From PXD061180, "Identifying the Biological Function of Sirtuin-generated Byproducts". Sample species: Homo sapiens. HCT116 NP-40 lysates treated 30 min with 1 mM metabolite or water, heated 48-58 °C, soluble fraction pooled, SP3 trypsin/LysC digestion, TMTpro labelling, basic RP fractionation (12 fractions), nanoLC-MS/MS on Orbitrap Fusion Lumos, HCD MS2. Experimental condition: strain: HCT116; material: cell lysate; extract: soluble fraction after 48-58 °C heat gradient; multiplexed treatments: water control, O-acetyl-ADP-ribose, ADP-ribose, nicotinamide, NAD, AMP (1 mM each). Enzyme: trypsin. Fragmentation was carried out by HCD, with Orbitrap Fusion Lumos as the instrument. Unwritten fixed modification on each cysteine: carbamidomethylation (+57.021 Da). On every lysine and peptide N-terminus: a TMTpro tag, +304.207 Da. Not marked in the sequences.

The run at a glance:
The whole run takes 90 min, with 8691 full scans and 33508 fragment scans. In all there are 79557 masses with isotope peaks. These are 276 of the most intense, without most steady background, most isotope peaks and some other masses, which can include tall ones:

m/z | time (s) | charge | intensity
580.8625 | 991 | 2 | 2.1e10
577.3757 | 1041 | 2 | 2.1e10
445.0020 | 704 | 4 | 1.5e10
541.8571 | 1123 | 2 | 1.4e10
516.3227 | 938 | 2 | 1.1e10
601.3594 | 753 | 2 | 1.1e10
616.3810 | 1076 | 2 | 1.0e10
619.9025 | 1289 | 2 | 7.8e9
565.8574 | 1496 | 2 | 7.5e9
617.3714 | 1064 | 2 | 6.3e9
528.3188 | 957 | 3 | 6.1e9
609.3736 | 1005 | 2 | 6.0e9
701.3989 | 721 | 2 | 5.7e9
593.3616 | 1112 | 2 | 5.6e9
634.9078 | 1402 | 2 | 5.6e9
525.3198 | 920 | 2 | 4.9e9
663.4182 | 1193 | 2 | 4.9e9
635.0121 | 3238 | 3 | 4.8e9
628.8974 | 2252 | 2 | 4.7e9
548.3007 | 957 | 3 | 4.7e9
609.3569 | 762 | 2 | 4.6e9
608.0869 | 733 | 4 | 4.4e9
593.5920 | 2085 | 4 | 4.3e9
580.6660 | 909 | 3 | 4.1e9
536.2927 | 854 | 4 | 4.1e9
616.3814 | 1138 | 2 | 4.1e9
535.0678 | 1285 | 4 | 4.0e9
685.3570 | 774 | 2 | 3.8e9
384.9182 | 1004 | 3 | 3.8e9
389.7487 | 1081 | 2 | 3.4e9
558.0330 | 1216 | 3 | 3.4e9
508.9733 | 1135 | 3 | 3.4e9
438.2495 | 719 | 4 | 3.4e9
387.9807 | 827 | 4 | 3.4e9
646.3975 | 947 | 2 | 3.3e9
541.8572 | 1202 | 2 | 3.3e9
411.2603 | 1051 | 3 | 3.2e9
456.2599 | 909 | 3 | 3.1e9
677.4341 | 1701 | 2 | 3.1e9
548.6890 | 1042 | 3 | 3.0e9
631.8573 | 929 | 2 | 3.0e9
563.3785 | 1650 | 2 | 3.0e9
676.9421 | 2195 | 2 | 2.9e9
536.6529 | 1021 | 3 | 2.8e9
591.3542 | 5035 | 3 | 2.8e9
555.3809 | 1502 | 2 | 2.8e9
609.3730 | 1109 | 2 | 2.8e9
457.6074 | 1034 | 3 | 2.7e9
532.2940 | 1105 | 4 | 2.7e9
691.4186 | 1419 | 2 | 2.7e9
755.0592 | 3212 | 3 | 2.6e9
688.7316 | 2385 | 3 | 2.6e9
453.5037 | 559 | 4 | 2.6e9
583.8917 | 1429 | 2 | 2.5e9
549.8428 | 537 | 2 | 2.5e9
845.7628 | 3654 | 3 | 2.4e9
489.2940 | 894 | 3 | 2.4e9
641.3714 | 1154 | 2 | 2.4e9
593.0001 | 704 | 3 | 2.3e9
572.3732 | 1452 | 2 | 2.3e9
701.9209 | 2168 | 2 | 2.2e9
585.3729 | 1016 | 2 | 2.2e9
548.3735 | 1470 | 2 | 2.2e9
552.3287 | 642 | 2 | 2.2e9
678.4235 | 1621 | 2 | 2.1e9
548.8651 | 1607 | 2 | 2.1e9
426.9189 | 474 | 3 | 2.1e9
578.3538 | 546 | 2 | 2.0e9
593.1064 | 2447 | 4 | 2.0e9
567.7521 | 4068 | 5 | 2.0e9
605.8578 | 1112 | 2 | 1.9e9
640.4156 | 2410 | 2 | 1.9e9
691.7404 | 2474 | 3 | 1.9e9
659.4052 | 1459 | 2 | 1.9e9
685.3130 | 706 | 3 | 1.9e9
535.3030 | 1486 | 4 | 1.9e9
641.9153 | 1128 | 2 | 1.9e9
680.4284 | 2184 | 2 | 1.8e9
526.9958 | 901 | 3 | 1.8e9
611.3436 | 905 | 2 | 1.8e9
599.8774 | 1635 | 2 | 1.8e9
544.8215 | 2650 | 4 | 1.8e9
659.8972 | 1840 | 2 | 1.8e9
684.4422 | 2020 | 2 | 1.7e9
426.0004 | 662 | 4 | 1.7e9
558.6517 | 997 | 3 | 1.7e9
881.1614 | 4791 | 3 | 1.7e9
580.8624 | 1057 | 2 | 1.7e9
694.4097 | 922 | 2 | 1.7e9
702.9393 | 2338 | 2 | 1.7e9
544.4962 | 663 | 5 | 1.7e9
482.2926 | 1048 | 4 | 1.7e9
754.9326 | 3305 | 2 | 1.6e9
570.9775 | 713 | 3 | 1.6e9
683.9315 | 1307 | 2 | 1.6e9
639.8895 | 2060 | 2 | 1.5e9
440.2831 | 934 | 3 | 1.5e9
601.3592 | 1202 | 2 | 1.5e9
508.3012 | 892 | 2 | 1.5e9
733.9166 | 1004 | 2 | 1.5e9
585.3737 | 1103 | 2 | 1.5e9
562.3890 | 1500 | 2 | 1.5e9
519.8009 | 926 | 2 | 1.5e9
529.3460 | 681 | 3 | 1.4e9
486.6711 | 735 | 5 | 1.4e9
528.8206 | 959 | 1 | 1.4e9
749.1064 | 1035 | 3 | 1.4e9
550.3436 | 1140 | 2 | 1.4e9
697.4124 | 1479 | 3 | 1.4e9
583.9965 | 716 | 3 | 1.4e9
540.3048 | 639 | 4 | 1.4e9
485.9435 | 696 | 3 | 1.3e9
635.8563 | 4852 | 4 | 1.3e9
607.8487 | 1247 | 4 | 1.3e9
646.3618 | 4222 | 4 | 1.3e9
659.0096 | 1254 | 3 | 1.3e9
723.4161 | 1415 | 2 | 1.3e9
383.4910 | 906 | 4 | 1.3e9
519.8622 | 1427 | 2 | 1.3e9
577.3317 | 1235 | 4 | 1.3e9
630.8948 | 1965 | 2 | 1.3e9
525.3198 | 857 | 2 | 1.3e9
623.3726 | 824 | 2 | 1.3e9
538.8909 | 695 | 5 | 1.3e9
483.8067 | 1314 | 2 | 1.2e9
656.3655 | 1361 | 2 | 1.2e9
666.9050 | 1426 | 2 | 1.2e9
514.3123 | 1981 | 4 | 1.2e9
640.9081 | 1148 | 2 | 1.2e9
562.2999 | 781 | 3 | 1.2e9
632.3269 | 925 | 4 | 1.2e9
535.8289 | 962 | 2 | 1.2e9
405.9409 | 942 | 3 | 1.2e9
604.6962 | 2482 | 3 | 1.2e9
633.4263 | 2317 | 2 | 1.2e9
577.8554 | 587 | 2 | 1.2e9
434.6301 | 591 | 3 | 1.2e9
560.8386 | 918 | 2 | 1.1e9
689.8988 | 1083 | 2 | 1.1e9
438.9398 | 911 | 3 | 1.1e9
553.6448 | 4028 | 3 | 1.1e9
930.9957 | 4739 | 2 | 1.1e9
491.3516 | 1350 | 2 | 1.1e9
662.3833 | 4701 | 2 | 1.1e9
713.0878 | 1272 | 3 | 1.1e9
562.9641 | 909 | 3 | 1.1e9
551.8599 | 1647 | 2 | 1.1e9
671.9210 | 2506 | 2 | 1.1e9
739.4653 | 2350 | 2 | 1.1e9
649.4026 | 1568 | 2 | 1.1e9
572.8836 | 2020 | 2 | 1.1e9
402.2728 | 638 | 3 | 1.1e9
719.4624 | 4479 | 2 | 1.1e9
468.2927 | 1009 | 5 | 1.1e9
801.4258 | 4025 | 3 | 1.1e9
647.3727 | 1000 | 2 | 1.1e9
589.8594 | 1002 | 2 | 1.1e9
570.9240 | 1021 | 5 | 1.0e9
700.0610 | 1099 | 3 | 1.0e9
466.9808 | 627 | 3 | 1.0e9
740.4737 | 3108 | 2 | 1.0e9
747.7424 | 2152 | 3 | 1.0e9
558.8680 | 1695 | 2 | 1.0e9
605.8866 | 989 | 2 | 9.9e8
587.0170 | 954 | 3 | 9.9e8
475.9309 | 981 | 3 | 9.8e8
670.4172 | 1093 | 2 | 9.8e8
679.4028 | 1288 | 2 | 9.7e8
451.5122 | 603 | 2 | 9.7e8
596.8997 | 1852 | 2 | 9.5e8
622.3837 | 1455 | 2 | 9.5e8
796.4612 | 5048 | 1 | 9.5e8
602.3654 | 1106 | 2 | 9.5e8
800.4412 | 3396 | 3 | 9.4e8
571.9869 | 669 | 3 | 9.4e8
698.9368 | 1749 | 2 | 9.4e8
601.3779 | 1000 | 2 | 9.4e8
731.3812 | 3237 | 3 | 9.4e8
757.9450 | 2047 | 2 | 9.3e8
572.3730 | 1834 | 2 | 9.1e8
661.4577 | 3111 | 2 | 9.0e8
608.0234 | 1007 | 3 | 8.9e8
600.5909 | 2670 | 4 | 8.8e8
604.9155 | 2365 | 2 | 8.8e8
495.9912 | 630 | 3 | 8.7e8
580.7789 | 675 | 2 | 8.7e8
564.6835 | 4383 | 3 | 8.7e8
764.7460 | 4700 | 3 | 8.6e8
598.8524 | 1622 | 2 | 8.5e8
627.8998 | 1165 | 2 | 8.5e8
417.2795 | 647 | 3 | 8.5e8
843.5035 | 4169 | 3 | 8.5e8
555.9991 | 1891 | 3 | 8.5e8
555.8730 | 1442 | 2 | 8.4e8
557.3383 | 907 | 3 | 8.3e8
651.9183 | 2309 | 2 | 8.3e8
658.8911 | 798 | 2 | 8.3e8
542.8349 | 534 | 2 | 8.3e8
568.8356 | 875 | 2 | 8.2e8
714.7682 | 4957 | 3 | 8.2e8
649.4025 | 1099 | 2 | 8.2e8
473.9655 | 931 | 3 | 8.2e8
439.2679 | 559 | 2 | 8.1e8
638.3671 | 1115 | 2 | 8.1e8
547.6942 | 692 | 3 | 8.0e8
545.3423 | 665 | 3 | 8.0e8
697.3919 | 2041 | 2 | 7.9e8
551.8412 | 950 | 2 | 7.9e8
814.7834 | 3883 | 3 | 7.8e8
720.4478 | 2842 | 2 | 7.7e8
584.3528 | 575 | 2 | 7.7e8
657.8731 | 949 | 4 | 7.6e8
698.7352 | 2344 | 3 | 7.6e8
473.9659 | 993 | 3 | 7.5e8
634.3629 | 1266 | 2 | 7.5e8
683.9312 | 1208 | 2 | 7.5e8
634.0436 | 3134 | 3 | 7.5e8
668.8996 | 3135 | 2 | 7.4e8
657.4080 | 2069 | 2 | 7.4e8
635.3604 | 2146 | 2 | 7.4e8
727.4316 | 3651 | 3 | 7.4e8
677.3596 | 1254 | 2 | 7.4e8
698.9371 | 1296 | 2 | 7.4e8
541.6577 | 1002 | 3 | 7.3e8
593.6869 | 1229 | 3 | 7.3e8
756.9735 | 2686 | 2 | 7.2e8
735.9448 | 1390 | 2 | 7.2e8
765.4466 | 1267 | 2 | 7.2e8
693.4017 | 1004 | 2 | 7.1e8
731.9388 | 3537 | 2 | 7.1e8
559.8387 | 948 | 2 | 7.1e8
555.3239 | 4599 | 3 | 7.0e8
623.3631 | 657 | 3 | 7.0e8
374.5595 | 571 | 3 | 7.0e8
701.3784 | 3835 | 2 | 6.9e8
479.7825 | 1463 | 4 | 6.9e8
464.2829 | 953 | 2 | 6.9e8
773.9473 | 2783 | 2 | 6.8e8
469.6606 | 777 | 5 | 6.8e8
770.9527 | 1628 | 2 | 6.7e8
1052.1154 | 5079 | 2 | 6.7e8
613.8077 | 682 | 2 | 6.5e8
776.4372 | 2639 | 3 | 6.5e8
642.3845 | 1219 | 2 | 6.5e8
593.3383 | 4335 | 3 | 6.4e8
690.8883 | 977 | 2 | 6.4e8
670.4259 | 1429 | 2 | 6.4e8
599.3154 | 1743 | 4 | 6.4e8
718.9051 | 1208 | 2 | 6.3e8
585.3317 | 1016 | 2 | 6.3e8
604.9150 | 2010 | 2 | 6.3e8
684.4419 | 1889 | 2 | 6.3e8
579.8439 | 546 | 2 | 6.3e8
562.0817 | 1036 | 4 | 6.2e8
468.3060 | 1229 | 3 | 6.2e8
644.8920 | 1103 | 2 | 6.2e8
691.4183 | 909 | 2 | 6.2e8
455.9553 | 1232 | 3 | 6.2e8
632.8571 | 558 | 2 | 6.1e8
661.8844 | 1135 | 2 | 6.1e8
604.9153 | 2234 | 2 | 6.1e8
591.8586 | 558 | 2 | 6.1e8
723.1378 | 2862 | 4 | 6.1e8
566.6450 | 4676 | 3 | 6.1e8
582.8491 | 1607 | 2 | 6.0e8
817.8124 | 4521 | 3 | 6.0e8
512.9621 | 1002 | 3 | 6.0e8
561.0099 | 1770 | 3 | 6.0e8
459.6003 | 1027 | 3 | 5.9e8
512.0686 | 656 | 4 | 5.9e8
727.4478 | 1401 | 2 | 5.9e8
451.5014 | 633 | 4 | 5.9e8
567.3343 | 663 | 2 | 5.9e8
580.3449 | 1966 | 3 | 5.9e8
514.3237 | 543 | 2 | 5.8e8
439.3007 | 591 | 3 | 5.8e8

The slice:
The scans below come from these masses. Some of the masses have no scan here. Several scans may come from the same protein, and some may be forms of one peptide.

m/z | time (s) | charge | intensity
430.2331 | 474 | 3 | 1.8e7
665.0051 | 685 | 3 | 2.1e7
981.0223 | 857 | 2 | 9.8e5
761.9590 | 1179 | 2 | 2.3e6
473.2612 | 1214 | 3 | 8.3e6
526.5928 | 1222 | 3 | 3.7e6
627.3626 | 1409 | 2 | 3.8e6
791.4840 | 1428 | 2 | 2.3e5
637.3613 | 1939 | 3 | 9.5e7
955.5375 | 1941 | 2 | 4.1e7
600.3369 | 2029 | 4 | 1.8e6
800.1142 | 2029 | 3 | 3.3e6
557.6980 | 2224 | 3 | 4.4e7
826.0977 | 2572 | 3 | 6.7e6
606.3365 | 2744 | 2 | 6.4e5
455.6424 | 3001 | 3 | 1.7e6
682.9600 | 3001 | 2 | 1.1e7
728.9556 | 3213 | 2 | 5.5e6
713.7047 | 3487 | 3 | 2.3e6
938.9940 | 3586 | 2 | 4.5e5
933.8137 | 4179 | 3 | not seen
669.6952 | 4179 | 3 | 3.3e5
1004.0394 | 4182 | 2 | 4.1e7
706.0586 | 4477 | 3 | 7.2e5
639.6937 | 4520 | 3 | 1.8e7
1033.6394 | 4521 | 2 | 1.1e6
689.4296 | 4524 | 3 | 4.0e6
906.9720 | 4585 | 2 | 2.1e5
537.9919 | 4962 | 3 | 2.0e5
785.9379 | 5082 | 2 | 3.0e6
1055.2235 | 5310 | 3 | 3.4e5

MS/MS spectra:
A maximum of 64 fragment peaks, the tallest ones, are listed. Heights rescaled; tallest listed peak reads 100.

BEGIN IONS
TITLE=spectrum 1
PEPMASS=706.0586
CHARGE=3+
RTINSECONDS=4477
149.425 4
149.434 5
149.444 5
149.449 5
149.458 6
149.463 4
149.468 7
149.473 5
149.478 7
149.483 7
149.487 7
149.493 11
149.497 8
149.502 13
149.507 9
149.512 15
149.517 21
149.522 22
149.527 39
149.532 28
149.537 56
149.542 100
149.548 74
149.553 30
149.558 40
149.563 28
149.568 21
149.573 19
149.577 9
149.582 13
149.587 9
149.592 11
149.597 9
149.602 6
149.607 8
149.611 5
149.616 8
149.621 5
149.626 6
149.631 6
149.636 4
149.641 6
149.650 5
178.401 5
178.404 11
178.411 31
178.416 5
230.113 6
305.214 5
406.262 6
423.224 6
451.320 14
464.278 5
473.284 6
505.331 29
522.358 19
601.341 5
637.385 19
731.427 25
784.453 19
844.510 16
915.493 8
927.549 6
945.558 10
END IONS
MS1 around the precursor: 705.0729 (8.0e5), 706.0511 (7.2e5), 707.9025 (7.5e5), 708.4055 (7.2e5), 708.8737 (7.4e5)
Proposed peptides:
#1 TVPELTQQMFDAK 0.99
From: Tubulin beta-4A chain (TUBB4A, P04350) (or a close relative)
Ion assignments:
ion	m/z
cleaved tag	305.21
b1	406.26
y1	451.32
b2	505.33
y2	522.36
y3	637.39
b4	731.43
y4	784.45
b5	844.51
y5	915.49
b6-H2O	927.55
b6	945.56

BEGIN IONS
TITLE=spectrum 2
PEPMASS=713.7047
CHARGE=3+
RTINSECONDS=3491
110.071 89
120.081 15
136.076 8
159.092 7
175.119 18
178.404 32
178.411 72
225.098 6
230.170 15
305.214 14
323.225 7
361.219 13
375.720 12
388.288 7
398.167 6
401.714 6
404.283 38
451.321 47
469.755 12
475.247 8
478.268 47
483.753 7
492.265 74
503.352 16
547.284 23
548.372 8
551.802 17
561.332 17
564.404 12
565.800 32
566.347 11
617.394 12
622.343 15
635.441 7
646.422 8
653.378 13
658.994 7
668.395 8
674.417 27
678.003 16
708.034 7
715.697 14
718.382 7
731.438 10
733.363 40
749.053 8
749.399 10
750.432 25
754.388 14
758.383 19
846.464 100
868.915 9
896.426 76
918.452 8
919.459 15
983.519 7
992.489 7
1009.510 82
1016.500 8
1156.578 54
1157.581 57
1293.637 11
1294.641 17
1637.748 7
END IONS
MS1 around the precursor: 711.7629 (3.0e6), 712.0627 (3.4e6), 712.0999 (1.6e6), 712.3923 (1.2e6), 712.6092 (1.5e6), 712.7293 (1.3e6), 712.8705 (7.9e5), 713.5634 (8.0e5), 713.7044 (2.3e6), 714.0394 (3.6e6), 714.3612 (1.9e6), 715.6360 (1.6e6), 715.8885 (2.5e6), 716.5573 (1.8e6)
Proposed peptides:
#1 VVNNDHFLYWGEVSR 0.99
From: Rho GTPase-activating protein 35 (ARHGAP35, Q9NRY4)
Ion assignments:
ion	m/z
imm(H)	110.07
imm(F)	120.08
imm(Y)	136.08
imm(W)	159.09
y1	175.12
cleaved tag	305.21
y3	361.22
b1	404.28
b6-NH3²⁺	483.75
b6²⁺	492.27
b2	503.35
y5	547.28
b7²⁺	565.80
b3	617.39
b8²⁺	622.34
precursor-NH3³⁺	708.03
b4	731.44
y6	733.36
b5	846.46
y7	896.43
b6	983.52
y8-NH3	992.49
y8	1009.51
y9	1156.58
y9 13C	1157.58
y10	1293.64
y10 13C	1294.64

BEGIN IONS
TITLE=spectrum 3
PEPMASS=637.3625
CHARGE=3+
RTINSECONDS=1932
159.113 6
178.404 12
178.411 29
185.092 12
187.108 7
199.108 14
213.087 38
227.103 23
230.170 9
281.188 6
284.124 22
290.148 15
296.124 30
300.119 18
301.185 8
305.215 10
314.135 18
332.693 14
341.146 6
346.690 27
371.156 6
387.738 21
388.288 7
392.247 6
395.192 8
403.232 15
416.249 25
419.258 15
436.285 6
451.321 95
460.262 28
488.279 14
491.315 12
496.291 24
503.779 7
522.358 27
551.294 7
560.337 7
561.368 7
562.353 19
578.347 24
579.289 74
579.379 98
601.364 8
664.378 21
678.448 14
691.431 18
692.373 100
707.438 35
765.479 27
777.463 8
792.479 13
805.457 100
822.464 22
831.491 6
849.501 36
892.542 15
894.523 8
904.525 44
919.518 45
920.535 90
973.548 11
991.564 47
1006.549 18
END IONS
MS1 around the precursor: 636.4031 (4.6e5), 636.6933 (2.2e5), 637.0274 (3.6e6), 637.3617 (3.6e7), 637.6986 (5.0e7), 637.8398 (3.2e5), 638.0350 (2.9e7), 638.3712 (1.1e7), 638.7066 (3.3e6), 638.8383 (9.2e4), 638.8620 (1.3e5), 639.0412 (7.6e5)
Proposed peptides:
#1 NCIIVSPDAGGAK 0.99
From: Ribose-phosphate pyrophosphokinase 2 (PRPS2, P11908) (or a close relative)
Ion assignments:
ion	m/z
internal-VS-CO	159.11
internal-SP	185.09
internal-VS	187.11
internal-PD	213.09
internal-PDA	284.12
internal-SPD	300.12
cleaved tag	305.22
internal-PDAG	341.15
internal-SPDA	371.16
b1	419.26
y1	451.32
y7²⁺	460.26
y8²⁺	503.78
y2	522.36
a2	551.29
y3-H2O	561.37
y3-NH3	562.35
b2	579.29
y3	579.38
a3	664.38
b3	692.37
y5	707.44
a4	777.46
b4	805.46
y6	822.46
b5	904.53
y7	919.52
b6-H2O	973.55
b6	991.56
y8	1006.55

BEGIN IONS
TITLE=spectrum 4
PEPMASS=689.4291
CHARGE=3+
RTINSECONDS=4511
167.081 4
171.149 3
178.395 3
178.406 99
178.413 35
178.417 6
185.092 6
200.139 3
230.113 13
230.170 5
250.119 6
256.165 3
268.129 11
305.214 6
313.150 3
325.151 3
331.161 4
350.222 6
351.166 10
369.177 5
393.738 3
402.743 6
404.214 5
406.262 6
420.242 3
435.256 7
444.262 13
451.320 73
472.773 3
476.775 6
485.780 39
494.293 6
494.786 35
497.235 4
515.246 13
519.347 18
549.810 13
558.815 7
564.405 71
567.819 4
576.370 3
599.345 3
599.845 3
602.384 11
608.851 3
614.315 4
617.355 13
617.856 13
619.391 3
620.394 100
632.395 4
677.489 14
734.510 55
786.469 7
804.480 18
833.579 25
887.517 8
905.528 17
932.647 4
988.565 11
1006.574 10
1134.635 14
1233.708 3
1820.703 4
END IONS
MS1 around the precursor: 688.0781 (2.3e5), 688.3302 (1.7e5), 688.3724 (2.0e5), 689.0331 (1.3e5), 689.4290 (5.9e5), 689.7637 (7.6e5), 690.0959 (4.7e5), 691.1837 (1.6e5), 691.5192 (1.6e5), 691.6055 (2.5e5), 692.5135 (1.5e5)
Proposed peptides:
#1 TITPSTTQVVGILK 0.99
From: F-actin-capping protein subunit alpha-2 (CAPZA2, P47755)
Ion assignments:
ion	m/z
internal-PS-H2O	167.08
internal-PS	185.09
internal-TQ	230.11
internal-VVG	256.17
cleaved tag	305.21
internal-TTQ-H2O	313.15
internal-TTQ	331.16
b1	406.26
y1	451.32
internal-PSTTQ	515.25
b2	519.35
y2	564.41
b3-H2O	602.38
internal-PSTTQV	614.32
b3	620.39
y3	677.49
y4	734.51
b5-H2O	786.47
b5	804.48
y5	833.58
b6-H2O	887.52
b6	905.53
y6	932.65
b7-H2O	988.57
b7	1006.57
b8	1134.64
b9	1233.71

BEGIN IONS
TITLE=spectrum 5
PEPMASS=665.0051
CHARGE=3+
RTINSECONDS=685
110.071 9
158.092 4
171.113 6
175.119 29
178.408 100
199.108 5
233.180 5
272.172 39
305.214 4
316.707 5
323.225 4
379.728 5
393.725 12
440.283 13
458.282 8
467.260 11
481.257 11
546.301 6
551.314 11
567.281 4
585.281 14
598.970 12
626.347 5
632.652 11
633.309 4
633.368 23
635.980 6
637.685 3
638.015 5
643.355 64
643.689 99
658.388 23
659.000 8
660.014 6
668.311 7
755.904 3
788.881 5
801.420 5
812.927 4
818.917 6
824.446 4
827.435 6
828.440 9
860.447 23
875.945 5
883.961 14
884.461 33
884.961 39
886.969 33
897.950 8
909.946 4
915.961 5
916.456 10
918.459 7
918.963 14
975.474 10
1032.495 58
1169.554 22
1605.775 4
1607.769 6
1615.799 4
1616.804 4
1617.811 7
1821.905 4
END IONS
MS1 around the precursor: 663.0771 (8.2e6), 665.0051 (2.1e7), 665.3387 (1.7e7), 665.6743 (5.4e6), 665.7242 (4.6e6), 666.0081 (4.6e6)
Proposed peptides:
#1 PTGTYHGDSDLQLER 0.99
From: Tubulin beta-4A chain (TUBB4A, P04350) (or a close relative)
Ion assignments:
ion	m/z
imm(H)	110.07
y1-NH3	158.09
y1	175.12
cleaved tag	305.21
b6²⁺	481.26
b8²⁺	567.28
y10²⁺	585.28
y5	658.39
precursor-H2O³⁺	659.00
b10²⁺	668.31
b12²⁺	788.88
b5	824.45
y7	860.45
b14²⁺	909.95
y8	975.47
y9	1032.50
y10	1169.55

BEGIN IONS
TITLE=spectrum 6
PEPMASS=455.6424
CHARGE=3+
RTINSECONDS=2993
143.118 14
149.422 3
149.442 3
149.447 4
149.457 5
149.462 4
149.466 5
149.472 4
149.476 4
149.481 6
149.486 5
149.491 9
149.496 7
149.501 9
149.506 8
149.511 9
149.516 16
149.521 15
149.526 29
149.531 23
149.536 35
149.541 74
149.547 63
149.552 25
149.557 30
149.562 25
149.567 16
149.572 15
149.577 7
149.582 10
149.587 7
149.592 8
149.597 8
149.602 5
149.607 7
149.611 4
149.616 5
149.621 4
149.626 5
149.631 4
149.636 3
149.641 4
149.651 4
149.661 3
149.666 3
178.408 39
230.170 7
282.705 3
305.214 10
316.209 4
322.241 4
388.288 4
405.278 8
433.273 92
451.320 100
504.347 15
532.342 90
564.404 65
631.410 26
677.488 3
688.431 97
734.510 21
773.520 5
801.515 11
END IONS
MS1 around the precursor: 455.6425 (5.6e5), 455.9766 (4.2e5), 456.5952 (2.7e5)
Against scan 4, the neutral mass is about 701.36 Da lighter. Shared peaks include scan 4's y1, y2, y3 and y4. Shifted by that mass: that scan's b8 to 433.27 (b1 here), b9 to 532.34 (b2 here).
Proposed peptides:
#1 QVVGILK 0.99
From: F-actin-capping protein subunit alpha-2 (CAPZA2, P47755)
Ion assignments:
ion	m/z
y2²⁺	282.71
cleaved tag	305.21
a1	405.28
b1	433.27
y1	451.32
a2	504.35
b2	532.34
y2	564.40
b3	631.41
y3	677.49
b4	688.43
y4	734.51
a5	773.52
b5	801.52

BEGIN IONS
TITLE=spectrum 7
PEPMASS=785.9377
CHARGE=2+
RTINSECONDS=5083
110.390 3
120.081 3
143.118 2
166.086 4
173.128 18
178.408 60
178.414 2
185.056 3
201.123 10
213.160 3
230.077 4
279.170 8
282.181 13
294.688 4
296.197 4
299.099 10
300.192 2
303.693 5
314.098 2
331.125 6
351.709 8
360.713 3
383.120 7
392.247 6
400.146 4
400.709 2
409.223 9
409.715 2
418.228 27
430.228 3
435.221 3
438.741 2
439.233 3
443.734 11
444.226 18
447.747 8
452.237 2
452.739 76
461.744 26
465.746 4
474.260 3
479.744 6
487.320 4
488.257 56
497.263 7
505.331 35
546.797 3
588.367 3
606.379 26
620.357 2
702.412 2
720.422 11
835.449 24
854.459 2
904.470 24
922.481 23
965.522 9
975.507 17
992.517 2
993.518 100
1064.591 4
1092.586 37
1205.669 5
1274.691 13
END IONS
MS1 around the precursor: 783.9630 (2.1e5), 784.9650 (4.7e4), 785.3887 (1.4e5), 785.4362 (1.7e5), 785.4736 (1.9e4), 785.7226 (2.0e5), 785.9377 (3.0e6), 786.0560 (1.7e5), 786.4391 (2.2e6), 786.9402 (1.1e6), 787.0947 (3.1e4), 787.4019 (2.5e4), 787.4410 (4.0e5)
Proposed peptides:
#1 SITNDSAVLSLF 0.99
From: Hepatocyte growth factor-regulated tyrosine kinase substrate (HGS, O14964)
Ion assignments:
ion	m/z
imm(F)	120.08
y1	166.09
internal-LS-CO	173.13
internal-LS	201.12
internal-VL	213.16
internal-ND	230.08
y2	279.17
internal-VLS-H2O	282.18
internal-VLS	300.19
internal-TND	331.13
b1	392.25
b2-H2O	487.32
b2	505.33
b3-H2O	588.37
b3	606.38
b4-H2O	702.41
b4	720.42
b5	835.45
b6-H2O	904.47
b6	922.48
a7	965.52
b7-H2O	975.51
b7	993.52
a8	1064.59
b8	1092.59
b9	1205.67
b10-H2O	1274.69

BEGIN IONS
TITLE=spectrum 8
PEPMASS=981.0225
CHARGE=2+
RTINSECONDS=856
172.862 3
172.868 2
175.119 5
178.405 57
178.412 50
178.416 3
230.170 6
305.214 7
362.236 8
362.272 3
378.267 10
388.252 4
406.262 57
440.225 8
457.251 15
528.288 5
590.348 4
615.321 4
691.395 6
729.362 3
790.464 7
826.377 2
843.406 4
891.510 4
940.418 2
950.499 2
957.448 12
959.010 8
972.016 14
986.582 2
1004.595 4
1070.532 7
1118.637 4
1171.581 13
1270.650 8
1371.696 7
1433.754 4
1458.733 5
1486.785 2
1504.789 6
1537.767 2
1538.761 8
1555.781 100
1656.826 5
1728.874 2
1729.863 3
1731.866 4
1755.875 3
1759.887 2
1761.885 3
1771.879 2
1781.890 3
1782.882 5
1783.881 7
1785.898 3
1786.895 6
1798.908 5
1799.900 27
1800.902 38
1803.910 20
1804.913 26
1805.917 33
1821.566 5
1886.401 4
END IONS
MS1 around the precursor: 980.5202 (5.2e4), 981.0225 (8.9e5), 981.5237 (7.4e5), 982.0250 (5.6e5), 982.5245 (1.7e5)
Proposed peptides:
#1 TPSTVTLNNNSAPANR 0.99
From: Kinase D-interacting substrate of 220 kDa (KIDINS220, Q9ULH0)
Ion assignments:
ion	m/z
y1	175.12
cleaved tag	305.21
a1	378.27
b1	406.26
y4-NH3	440.23
y4	457.25
y5	528.29
b3	590.35
y6	615.32
b4	691.40
y7	729.36
b5	790.46
y8-NH3	826.38
y8	843.41
b6	891.51
y9-NH3	940.42
y9	957.45
precursor-H2O²⁺	972.02
b7-H2O	986.58
b7	1004.60
y10	1070.53
b8	1118.64
y11	1171.58
y12	1270.65
y13	1371.70
b11	1433.75
y14	1458.73
b12-H2O	1486.79
b12	1504.79
y15-H2O	1537.77
y15-NH3	1538.76
y15	1555.78

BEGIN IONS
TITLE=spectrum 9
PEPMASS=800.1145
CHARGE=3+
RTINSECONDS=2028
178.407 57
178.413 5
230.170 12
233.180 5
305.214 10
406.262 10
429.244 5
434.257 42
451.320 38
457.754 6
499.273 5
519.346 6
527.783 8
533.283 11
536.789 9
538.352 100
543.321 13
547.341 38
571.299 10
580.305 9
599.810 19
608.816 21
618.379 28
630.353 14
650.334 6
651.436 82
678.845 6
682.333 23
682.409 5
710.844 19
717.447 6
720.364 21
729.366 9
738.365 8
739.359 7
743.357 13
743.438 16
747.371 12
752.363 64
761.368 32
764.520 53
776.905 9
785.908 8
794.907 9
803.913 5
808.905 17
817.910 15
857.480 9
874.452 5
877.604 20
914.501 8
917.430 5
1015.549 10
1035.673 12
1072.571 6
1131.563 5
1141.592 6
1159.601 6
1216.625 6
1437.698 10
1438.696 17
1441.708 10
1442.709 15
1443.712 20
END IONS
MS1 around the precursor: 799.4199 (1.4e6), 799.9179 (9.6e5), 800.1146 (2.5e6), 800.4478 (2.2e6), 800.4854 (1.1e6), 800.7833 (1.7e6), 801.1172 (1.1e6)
Proposed peptides:
#1 THSLGGGTGSGM[Oxidation]GTLLISK 0.85
#2 THSLGGGTGSGM[Oxidation]GTLLLSK 0.15
Mass alone cannot separate the I and L versions.
From: Tubulin beta-4A chain (TUBB4A, P04350) (or a close relative)
Ion assignments (first sequence):
ion	m/z
cleaved tag	305.21
b1	406.26
b6²⁺	429.24
y1	451.32
b7²⁺	457.75
b8-H2O²⁺	499.27
b9-H2O²⁺	527.78
b9²⁺	536.79
y2	538.35
b2	543.32
b10-H2O²⁺	571.30
b10²⁺	580.31
b11-H2O²⁺	599.81
b11²⁺	608.82
b3	630.35
y3	651.44
b12²⁺	682.33
b13²⁺	710.84
b4	743.44
b14-H2O²⁺	752.36
b14²⁺	761.37
y4	764.52
b15-H2O²⁺	808.91
b15²⁺	817.91
b6	857.48
b16²⁺	874.45
y5	877.60
b7	914.50
b8	1015.55
y7	1035.67
b9	1072.57
b10-H2O	1141.59
b10	1159.60
b11	1216.63

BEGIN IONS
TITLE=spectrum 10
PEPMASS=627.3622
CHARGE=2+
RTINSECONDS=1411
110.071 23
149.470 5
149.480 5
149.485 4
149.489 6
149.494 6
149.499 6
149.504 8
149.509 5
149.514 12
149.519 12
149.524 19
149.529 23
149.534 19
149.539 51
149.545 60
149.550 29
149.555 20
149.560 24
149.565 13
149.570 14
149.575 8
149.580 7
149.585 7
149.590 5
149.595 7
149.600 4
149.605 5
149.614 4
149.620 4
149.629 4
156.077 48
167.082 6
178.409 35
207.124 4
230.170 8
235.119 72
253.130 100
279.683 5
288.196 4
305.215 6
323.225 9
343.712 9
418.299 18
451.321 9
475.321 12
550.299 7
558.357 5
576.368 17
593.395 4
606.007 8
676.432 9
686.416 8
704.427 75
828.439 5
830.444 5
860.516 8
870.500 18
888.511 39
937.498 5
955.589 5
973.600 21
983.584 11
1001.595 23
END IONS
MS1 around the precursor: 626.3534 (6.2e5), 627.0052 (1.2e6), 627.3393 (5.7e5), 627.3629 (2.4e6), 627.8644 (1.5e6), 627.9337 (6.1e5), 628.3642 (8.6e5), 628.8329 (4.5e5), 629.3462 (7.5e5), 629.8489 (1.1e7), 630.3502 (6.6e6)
Proposed peptides:
#1 LGTQPSLPH 0.99
From: Ubiquitin carboxyl-terminal hydrolase 33 (USP33, Q8TEY7)
Ion assignments:
ion	m/z
imm(H)	110.07
y1	156.08
y2-H2O	235.12
y2	253.13
cleaved tag	305.22
b1	418.30
b2	475.32
y5	550.30
b3-H2O	558.36
b3	576.37
a4	676.43
b4-H2O	686.42
b4	704.43
a6	860.52
b6-H2O	870.50
b6	888.51
a7	973.60
b7-H2O	983.58
b7	1001.60

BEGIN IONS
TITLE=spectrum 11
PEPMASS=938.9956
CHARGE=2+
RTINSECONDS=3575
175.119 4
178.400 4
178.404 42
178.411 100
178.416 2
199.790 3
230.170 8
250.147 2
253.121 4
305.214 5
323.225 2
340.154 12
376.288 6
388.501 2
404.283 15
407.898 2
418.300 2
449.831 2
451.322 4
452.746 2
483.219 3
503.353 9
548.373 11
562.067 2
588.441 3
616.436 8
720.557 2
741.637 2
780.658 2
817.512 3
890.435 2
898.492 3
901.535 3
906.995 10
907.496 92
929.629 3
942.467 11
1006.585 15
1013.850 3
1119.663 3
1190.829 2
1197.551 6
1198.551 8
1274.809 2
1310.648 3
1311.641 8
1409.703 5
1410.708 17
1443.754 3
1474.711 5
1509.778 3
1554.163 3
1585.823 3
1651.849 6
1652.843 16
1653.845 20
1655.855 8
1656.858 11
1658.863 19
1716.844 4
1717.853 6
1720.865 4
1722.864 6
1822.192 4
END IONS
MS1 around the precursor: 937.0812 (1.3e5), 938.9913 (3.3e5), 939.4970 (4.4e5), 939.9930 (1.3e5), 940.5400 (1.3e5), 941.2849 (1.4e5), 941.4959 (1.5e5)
Proposed peptides: no confident match

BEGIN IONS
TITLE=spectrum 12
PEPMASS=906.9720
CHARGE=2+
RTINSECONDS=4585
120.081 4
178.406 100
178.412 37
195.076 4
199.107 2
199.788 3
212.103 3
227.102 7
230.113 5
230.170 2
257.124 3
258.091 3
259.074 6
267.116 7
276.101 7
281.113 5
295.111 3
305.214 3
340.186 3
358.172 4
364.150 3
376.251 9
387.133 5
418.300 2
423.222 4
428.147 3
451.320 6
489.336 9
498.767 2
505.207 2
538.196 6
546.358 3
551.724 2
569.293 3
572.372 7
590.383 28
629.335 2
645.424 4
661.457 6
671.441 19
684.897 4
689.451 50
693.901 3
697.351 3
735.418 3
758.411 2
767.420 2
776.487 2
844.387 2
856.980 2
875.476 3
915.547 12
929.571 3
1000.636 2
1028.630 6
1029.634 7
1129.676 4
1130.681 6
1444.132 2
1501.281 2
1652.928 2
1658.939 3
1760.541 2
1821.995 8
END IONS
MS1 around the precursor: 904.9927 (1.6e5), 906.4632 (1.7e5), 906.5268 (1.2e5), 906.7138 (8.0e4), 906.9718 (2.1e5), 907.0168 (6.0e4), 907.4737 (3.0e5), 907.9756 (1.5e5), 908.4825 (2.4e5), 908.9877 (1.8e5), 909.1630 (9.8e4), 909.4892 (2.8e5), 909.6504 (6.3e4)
Proposed peptides:
#1 ALTVPELTQQM[Oxidation]FD 0.99
From: Tubulin beta-4A chain (TUBB4A, P04350) (or a close relative)
Ion assignments:
ion	m/z
imm(F)	120.08
y2	281.11
cleaved tag	305.21
internal-PEL	340.19
internal-TQQ	358.17
y3-CH4SO	364.15
b1	376.25
y3	428.15
b2	489.34
internal-TQQM[Oxidation]	505.21
y4-H2O	538.20
internal-PELTQ	569.29
b3-H2O	572.37
b3	590.38
a4	661.46
b4-H2O	671.44
b4	689.45
internal-PELTQQ	697.35
b6	915.55
a7	1000.64
b7	1028.63
b7 13C	1029.63
b8	1129.68
b8 13C	1130.68

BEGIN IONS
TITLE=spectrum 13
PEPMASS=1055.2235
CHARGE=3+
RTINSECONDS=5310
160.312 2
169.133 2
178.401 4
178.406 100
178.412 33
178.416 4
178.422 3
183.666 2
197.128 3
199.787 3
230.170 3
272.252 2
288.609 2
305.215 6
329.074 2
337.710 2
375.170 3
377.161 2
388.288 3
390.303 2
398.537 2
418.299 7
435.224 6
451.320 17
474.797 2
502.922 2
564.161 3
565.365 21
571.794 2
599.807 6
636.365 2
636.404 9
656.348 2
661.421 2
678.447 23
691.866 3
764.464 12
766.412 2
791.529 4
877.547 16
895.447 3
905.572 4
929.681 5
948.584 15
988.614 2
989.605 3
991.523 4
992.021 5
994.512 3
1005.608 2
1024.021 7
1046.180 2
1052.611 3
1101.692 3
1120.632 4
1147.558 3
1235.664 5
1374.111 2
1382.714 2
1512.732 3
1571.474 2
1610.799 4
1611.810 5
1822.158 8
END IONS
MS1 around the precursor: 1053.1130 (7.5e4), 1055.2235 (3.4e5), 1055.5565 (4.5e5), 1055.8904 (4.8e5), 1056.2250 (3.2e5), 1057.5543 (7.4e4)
Proposed peptides:
#1 LFAQLAGDDM[Oxidation]EVSATELM[Oxidation]NILNK 0.99
From: Calpain small subunit 1 (CAPNS1, P04632)
Ion assignments:
ion	m/z
cleaved tag	305.22
internal-LM[Oxidation]N	375.17
a1	390.30
b1	418.30
y1	451.32
b2	565.37
b3	636.40
y3-NH3	661.42
y3	678.45
b4	764.46
y4	791.53
b5	877.55
y5	905.57
b6	948.58
y6-CH4SO	988.61
b7	1005.61
y6	1052.61
y7-CH4SO	1101.69
b8	1120.63
b9	1235.66
b12	1610.80
b12 13C	1611.81

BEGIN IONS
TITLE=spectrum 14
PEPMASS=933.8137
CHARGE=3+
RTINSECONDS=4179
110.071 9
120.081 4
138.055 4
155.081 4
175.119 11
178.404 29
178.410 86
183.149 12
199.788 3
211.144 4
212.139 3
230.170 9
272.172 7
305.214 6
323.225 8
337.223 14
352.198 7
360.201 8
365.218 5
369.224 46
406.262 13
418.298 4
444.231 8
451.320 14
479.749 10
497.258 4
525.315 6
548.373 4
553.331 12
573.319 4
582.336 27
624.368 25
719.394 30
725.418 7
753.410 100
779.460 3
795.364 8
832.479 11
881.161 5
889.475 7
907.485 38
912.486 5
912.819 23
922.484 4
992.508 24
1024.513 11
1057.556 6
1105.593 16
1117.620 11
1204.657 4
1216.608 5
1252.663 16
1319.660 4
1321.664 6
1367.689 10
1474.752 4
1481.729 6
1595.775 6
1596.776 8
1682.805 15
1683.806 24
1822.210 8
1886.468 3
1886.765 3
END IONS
Proposed peptides:
#1 TFAEPGPISNNDFLCIHGGVPPR 0.99
From: Ubiquitin carboxyl-terminal hydrolase 33 (USP33, Q8TEY7)
Ion assignments:
ion	m/z
imm(H)	110.07
imm(F)	120.08
internal-PG	155.08
y1	175.12
internal-PI-CO	183.15
internal-PI	211.14
y2	272.17
cleaved tag	305.21
y3-NH3	352.20
y7²⁺	360.20
internal-PGPI	365.22
y3	369.22
b1	406.26
y5	525.32
b2	553.33
y6	582.34
b3	624.37
y7	719.39
a4	725.42
b4	753.41
y8	832.48
b6-H2O	889.48
b6	907.49
y9	992.51
y10	1105.59
b8	1117.62
b9	1204.66
y11	1252.66
y12	1367.69
y13	1481.73
y14	1595.78
y14 13C	1596.78
y15	1682.81
y15 13C	1683.81

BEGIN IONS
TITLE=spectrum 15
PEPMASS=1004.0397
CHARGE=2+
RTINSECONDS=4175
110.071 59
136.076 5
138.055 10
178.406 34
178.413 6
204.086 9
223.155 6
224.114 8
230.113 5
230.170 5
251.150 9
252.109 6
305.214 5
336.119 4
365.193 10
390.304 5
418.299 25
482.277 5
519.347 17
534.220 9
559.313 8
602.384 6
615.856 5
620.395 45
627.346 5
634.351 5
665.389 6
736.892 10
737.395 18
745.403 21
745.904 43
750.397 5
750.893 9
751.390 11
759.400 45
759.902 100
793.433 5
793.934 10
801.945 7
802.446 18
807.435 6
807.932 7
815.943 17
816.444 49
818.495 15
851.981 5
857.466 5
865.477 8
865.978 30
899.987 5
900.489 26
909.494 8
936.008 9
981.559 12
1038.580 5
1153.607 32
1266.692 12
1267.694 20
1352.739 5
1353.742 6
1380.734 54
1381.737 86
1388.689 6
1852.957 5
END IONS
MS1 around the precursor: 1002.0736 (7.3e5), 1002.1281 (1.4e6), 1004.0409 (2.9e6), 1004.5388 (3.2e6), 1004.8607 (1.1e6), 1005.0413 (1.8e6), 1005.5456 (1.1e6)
Proposed peptides:
#1 LTTPTYGDLNHLVSAT 0.99
From: Tubulin beta-4A chain (TUBB4A, P04350) (or a close relative)
Ion assignments:
ion	m/z
imm(H)	110.07
imm(Y)	136.08
internal-HL-CO	223.16
internal-NH-CO	224.11
internal-HL	251.15
internal-NH	252.11
cleaved tag	305.21
internal-YGD	336.12
internal-LNH	365.19
a1	390.30
b1	418.30
b2	519.35
internal-PTYGD	534.22
b3-H2O	602.38
b3	620.40
y6	627.35
b11-H2O²⁺	750.40
b11-NH3²⁺	750.89
b11-NH3²⁺ 13C	751.39
b11²⁺	759.40
b12-NH3²⁺	807.44
b12-NH3²⁺ 13C	807.93
b12²⁺	815.94
b5	818.50
b13²⁺	865.48
b14-H2O²⁺	899.99
b6	981.56
b7	1038.58
b8	1153.61
b9	1266.69
a10	1352.74
a10 13C	1353.74
b10	1380.73
b10 13C	1381.74

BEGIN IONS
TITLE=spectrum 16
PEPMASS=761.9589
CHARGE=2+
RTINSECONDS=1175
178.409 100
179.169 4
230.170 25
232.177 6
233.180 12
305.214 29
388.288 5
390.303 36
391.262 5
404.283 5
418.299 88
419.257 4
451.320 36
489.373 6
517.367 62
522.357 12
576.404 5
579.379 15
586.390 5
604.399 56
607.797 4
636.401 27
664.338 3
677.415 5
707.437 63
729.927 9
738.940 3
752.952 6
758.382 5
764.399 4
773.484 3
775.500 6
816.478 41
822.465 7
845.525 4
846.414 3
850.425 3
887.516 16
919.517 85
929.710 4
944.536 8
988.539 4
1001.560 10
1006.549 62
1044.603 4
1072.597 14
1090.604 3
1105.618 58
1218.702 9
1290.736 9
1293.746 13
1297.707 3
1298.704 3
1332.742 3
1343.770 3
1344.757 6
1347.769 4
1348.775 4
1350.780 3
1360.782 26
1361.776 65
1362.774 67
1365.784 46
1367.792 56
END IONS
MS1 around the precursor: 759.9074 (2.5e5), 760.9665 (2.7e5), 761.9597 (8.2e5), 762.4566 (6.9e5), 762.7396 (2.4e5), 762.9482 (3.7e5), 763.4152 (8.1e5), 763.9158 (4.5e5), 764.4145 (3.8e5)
Compared with scan 3, the neutral mass is about 387.16 Da lighter. Shared peaks include scan 3's y1, y2, y3, y5, y6, y7 and y8. Shifted by that mass: that scan's b4 to 418.30 (b1 here), b5 to 517.37 (b2 here), b6 to 604.40 (b3 here).
Proposed peptides:
#1 IVSPDAGGAK 0.99
From: Ribose-phosphate pyrophosphokinase 2 (PRPS2, P11908) (or a close relative)
Ion assignments:
ion	m/z
cleaved tag	305.21
a1	390.30
b1	418.30
y1	451.32
a2	489.37
b2	517.37
y2	522.36
a3	576.40
y3	579.38
b3-H2O	586.39
b3	604.40
y4	636.40
y5	707.44
precursor-H2O²⁺	752.95
b5	816.48
y6	822.47
b6	887.52
y7	919.52
b7	944.54
y8-H2O	988.54
b8	1001.56
y8	1006.55
a9	1044.60
b9	1072.60
y9	1105.62

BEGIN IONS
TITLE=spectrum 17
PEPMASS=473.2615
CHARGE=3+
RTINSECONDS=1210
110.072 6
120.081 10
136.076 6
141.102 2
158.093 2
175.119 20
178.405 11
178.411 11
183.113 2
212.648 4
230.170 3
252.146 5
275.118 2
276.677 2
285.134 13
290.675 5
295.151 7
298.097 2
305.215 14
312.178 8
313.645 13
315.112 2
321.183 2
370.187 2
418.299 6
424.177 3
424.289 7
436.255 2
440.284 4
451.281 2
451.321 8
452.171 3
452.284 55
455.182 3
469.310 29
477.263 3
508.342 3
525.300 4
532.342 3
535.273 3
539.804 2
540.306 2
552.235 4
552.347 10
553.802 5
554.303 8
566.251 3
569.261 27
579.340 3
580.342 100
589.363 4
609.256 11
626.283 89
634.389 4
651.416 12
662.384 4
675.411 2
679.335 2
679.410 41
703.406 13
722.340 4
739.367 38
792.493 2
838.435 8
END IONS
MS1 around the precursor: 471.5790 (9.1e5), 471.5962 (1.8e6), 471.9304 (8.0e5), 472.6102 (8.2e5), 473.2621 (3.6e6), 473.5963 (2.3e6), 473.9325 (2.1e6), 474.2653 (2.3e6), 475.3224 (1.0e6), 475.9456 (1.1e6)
Proposed peptides:
#1 FQVLGPCHR 0.99
From: Molybdenum cofactor sulfurase (MOCOS, Q96EN8)
Ion assignments:
ion	m/z
imm(H)	110.07
imm(F)	120.08
y1-NH3	158.09
y1	175.12
y4²⁺	285.13
y2-NH3	295.15
internal-CH	298.10
cleaved tag	305.22
y2	312.18
y5²⁺	313.65
internal-GPC	315.11
y6²⁺	370.19
a1	424.29
internal-GPCH	452.17
b1	452.28
y3-NH3	455.18
y4-NH3	552.24
a2	552.35
y4	569.26
b2	580.34
y5-NH3	609.26
y5	626.28
a3	651.42
b3-NH3	662.38
b3	679.41
y6-NH3	722.34
y6	739.37
b4	792.49
y7	838.44

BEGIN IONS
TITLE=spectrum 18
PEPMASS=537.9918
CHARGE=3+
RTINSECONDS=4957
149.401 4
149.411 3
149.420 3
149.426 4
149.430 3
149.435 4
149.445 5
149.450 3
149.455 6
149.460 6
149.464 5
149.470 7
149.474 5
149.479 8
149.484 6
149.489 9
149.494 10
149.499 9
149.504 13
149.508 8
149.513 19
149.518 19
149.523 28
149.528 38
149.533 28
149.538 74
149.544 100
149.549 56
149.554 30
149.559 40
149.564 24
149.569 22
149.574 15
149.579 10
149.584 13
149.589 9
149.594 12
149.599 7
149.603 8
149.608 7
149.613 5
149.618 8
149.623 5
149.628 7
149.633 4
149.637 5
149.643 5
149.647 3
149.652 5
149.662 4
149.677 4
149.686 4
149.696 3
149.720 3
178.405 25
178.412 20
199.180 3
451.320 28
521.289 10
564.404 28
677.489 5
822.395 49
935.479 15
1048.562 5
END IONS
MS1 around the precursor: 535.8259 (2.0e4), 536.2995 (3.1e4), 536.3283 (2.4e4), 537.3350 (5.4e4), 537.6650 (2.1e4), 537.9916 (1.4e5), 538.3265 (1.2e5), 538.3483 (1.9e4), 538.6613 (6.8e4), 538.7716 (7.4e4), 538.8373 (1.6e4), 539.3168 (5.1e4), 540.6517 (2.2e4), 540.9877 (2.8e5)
Proposed peptides:
#1 SEWDILLK 0.95
From: S-adenosylmethionine decarboxylase proenzyme (AMD1, P17707)
Ion assignments:
ion	m/z
y1	451.32
b2	521.29
y2	564.40
y3	677.49
b4	822.40
b5	935.48
b6	1048.56

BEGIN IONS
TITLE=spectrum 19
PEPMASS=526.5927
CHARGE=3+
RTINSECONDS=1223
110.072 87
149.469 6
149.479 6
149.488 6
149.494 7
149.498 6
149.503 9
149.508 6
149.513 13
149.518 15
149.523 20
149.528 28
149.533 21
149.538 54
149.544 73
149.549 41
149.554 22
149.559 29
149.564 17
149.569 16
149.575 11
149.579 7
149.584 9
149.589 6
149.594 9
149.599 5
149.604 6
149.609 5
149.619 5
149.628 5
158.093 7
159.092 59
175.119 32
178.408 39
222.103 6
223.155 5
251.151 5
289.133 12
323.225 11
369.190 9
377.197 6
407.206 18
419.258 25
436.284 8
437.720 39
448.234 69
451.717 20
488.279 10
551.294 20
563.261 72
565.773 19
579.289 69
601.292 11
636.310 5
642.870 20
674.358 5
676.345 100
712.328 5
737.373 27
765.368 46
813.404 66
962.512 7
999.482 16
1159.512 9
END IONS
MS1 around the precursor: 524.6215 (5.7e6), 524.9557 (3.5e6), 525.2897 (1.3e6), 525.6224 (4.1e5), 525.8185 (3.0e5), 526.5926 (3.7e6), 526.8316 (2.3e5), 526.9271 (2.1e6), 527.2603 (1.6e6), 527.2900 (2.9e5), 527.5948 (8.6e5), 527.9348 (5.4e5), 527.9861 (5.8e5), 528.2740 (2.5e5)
Proposed peptides:
#1 NCWHLDAAMR 0.99
From: Tyrosine-protein kinase CSK (CSK, P41240)
Ion assignments:
ion	m/z
imm(H)	110.07
y1-NH3	158.09
imm(W)	159.09
y1	175.12
internal-HL-CO	223.16
internal-HL	251.15
y2-NH3	289.13
y3	377.20
y7²⁺	407.21
b1	419.26
y4	448.23
b4²⁺	451.72
a2	551.29
y5	563.26
b6²⁺	565.77
b2	579.29
b7²⁺	601.29
y6	676.35
a3	737.37
b3	765.37
y7	813.40
y8	999.48
y9	1159.51

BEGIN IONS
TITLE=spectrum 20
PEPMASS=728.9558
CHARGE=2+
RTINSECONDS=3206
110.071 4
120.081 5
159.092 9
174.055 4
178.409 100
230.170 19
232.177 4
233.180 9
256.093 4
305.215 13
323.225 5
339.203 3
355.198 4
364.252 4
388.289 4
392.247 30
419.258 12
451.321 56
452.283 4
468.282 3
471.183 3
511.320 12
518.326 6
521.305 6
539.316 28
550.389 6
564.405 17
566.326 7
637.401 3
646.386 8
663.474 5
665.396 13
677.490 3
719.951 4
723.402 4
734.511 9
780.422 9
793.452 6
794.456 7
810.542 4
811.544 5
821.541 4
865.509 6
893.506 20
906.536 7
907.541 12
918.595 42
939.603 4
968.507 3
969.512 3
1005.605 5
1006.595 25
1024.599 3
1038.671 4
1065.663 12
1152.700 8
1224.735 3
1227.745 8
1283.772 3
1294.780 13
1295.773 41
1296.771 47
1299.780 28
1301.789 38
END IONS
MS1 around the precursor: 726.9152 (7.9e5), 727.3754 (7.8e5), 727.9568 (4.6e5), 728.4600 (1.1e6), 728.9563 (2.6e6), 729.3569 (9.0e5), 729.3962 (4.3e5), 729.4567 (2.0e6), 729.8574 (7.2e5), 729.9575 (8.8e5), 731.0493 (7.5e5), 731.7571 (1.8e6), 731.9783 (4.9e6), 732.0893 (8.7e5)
Proposed peptides:
#1 SFPSGIIK 0.99
From: F-BAR domain only protein 2 (FCHO2, Q0JRZ9)
Ion assignments:
ion	m/z
imm(F)	120.08
cleaved tag	305.22
internal-PSGI	355.20
a1	364.25
b1	392.25
y1	451.32
internal-PSGII	468.28
a2	511.32
b2-H2O	521.31
b2	539.32
y2	564.41
y3	677.49
precursor-H2O²⁺	719.95
b4	723.40
y4	734.51
b5	780.42
y5	821.54
a6	865.51
b6	893.51
y6	918.60
b7	1006.60
y7	1065.66

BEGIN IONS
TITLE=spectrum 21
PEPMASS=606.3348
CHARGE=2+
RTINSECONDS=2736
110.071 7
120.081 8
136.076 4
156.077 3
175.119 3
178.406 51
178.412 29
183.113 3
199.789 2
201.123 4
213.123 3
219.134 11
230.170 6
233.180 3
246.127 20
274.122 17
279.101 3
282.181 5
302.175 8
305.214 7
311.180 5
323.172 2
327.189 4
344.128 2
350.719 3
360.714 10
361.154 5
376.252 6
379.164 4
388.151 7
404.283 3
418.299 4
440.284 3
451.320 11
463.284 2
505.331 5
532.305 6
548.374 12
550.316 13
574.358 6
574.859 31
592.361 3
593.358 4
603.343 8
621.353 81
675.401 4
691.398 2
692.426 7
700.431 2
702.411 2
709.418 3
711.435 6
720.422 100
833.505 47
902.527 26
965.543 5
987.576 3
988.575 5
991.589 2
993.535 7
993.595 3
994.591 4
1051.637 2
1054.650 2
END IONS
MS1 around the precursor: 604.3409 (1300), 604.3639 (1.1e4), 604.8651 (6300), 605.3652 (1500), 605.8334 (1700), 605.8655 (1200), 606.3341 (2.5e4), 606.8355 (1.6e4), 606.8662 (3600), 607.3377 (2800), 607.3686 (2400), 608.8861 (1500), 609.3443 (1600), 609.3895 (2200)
Proposed peptides:
#1 ASSAVLCLS 0.99
From: F-box/WD repeat-containing protein 9 (FBXW9, Q5XUX1)
Ion assignments:
ion	m/z
y2-H2O	201.12
y2	219.13
internal-LC-CO	246.13
internal-LC	274.12
cleaved tag	305.21
y3-H2O	361.15
b1	376.25
y3	379.16
b2	463.28
b3-H2O	532.31
b3	550.32
a4	593.36
b4-H2O	603.34
b4	621.35
a5	692.43
b5-H2O	702.41
b5	720.42
b6	833.51
a7	965.54
b7	993.54

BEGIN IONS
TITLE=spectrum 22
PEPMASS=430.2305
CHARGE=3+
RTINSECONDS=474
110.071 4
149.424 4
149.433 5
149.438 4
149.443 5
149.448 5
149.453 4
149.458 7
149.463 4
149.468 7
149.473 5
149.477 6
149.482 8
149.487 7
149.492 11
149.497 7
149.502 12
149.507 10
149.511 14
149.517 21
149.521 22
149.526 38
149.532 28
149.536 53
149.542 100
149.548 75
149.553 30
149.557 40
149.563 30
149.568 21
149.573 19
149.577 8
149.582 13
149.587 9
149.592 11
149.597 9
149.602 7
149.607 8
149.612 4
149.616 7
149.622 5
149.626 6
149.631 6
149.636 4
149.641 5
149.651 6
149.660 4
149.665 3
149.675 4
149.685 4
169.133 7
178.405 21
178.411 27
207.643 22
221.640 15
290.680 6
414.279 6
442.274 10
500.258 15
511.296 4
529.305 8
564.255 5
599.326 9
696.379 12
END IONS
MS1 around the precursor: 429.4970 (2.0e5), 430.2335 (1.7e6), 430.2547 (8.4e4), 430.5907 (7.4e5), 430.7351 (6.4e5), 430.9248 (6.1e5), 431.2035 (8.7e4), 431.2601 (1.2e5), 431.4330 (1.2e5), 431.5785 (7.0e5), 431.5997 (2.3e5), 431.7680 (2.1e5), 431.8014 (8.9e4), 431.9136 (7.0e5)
Proposed peptides:
#1 HSPVQM[Oxidation]NR 0.90
From: F-BAR domain only protein 2 (FCHO2, Q0JRZ9)
Ion assignments:
ion	m/z
imm(H)	110.07
b1²⁺	221.64
a1	414.28
b1	442.27
y4-CH4SO	500.26
b2-H2O	511.30
b2	529.31
y4	564.26
y5-CH4SO	599.33
y6-CH4SO	696.38

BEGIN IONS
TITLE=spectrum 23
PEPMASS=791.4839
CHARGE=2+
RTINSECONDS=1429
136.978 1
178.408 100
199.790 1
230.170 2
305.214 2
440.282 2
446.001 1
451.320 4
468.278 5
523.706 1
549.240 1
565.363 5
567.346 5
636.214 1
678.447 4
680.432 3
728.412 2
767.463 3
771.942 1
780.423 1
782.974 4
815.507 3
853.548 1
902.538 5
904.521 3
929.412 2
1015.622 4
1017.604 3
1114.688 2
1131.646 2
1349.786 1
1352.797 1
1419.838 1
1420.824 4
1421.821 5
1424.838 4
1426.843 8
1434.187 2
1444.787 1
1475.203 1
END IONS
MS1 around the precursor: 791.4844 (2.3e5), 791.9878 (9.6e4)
Proposed peptides:
#1 YVISHLNK 0.99
From: Rho GTPase-activating protein 35 (ARHGAP35, Q9NRY4)
Ion assignments:
ion	m/z
cleaved tag	305.21
a1	440.28
y1	451.32
b1	468.28
y2	565.36
b2	567.35
y3	678.45
b3	680.43
b4	767.46
precursor-NH3²⁺	782.97
y4	815.51
y5	902.54
b5	904.52
y6	1015.62
b6	1017.60
y7	1114.69
b7	1131.65

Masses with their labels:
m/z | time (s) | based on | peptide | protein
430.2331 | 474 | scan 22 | HSPVQM[Oxidation]NR | FCHO2
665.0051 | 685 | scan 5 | PTGTYHGDSDLQLER | TUBB4A (or a close relative)
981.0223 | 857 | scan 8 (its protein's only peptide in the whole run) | TPSTVTLNNNSAPANR | KIDINS220 (rests on one peptide)
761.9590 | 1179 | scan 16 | IVSPDAGGAK | PRPS2 (or a close relative)
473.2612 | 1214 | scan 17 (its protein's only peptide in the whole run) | FQVLGPCHR | MOCOS (rests on one peptide)
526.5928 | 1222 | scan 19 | NCWHLDAAMR | CSK
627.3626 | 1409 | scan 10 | LGTQPSLPH | USP33
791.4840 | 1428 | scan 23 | YVISHLNK | ARHGAP35
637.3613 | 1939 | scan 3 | NCIIVSPDAGGAK | PRPS2 (or a close relative)
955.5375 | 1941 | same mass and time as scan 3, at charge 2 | NCIIVSPDAGGAK | PRPS2 (or a close relative)
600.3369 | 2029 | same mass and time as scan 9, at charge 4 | THSLGGGTGSGM[Oxidation]GTLLISK | TUBB4A (or a close relative)
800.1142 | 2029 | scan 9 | THSLGGGTGSGM[Oxidation]GTLLISK | TUBB4A (or a close relative)
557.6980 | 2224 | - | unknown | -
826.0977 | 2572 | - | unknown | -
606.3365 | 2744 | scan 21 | ASSAVLCLS | FBXW9
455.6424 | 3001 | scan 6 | QVVGILK | CAPZA2
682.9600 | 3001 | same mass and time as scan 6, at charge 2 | QVVGILK | CAPZA2
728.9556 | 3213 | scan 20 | SFPSGIIK | FCHO2
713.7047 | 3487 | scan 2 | VVNNDHFLYWGEVSR | ARHGAP35
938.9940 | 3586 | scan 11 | unknown | -
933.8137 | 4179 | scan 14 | TFAEPGPISNNDFLCIHGGVPPR | USP33
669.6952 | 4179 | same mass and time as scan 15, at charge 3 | LTTPTYGDLNHLVSAT | TUBB4A (or a close relative)
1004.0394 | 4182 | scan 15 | LTTPTYGDLNHLVSAT | TUBB4A (or a close relative)
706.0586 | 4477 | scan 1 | TVPELTQQMFDAK | TUBB4A (or a close relative)
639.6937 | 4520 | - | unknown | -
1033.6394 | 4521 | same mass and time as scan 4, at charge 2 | TITPSTTQVVGILK | CAPZA2
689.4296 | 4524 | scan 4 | TITPSTTQVVGILK | CAPZA2
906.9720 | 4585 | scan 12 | ALTVPELTQQM[Oxidation]FD | TUBB4A (or a close relative)
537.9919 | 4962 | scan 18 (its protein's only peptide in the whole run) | SEWDILLK | AMD1 (rests on one peptide)
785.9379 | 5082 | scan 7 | SITNDSAVLSLF | HGS
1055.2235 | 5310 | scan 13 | LFAQLAGDDM[Oxidation]EVSATELM[Oxidation]NILNK | CAPNS1

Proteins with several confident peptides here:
- Scans 1, 5, 9, 12 and 15: 5 peptides of Tubulin beta-4A chain (TUBB4A, P04350). These scans cover residues 32-46, 136-154, 217-232 and 283-297 of its 444 residues. Each could also come from a close relative.
- Scans 2 and 23: 2 peptides of Rho GTPase-activating protein 35 (ARHGAP35, Q9NRY4). These scans cover residues 67-81 and 1374-1381 of its 1499 residues.
- Scans 3 and 16: 2 peptides of Ribose-phosphate pyrophosphokinase 2 (PRPS2, P11908). These scans cover residues 164-176 of its 318 residues. Each could also come from a close relative.
- Scans 4 and 6: 2 peptides of F-actin-capping protein subunit alpha-2 (CAPZA2, P47755). These scans cover residues 180-193 of its 286 residues.
- Scans 10 and 14: 2 peptides of Ubiquitin carboxyl-terminal hydrolase 33 (USP33, Q8TEY7). These scans cover residues 127-135 and 752-774 of its 942 residues.
- Scans 20 and 22: 2 peptides of F-BAR domain only protein 2 (FCHO2, Q0JRZ9). These scans cover residues 393-400 and 576-583 of its 810 residues.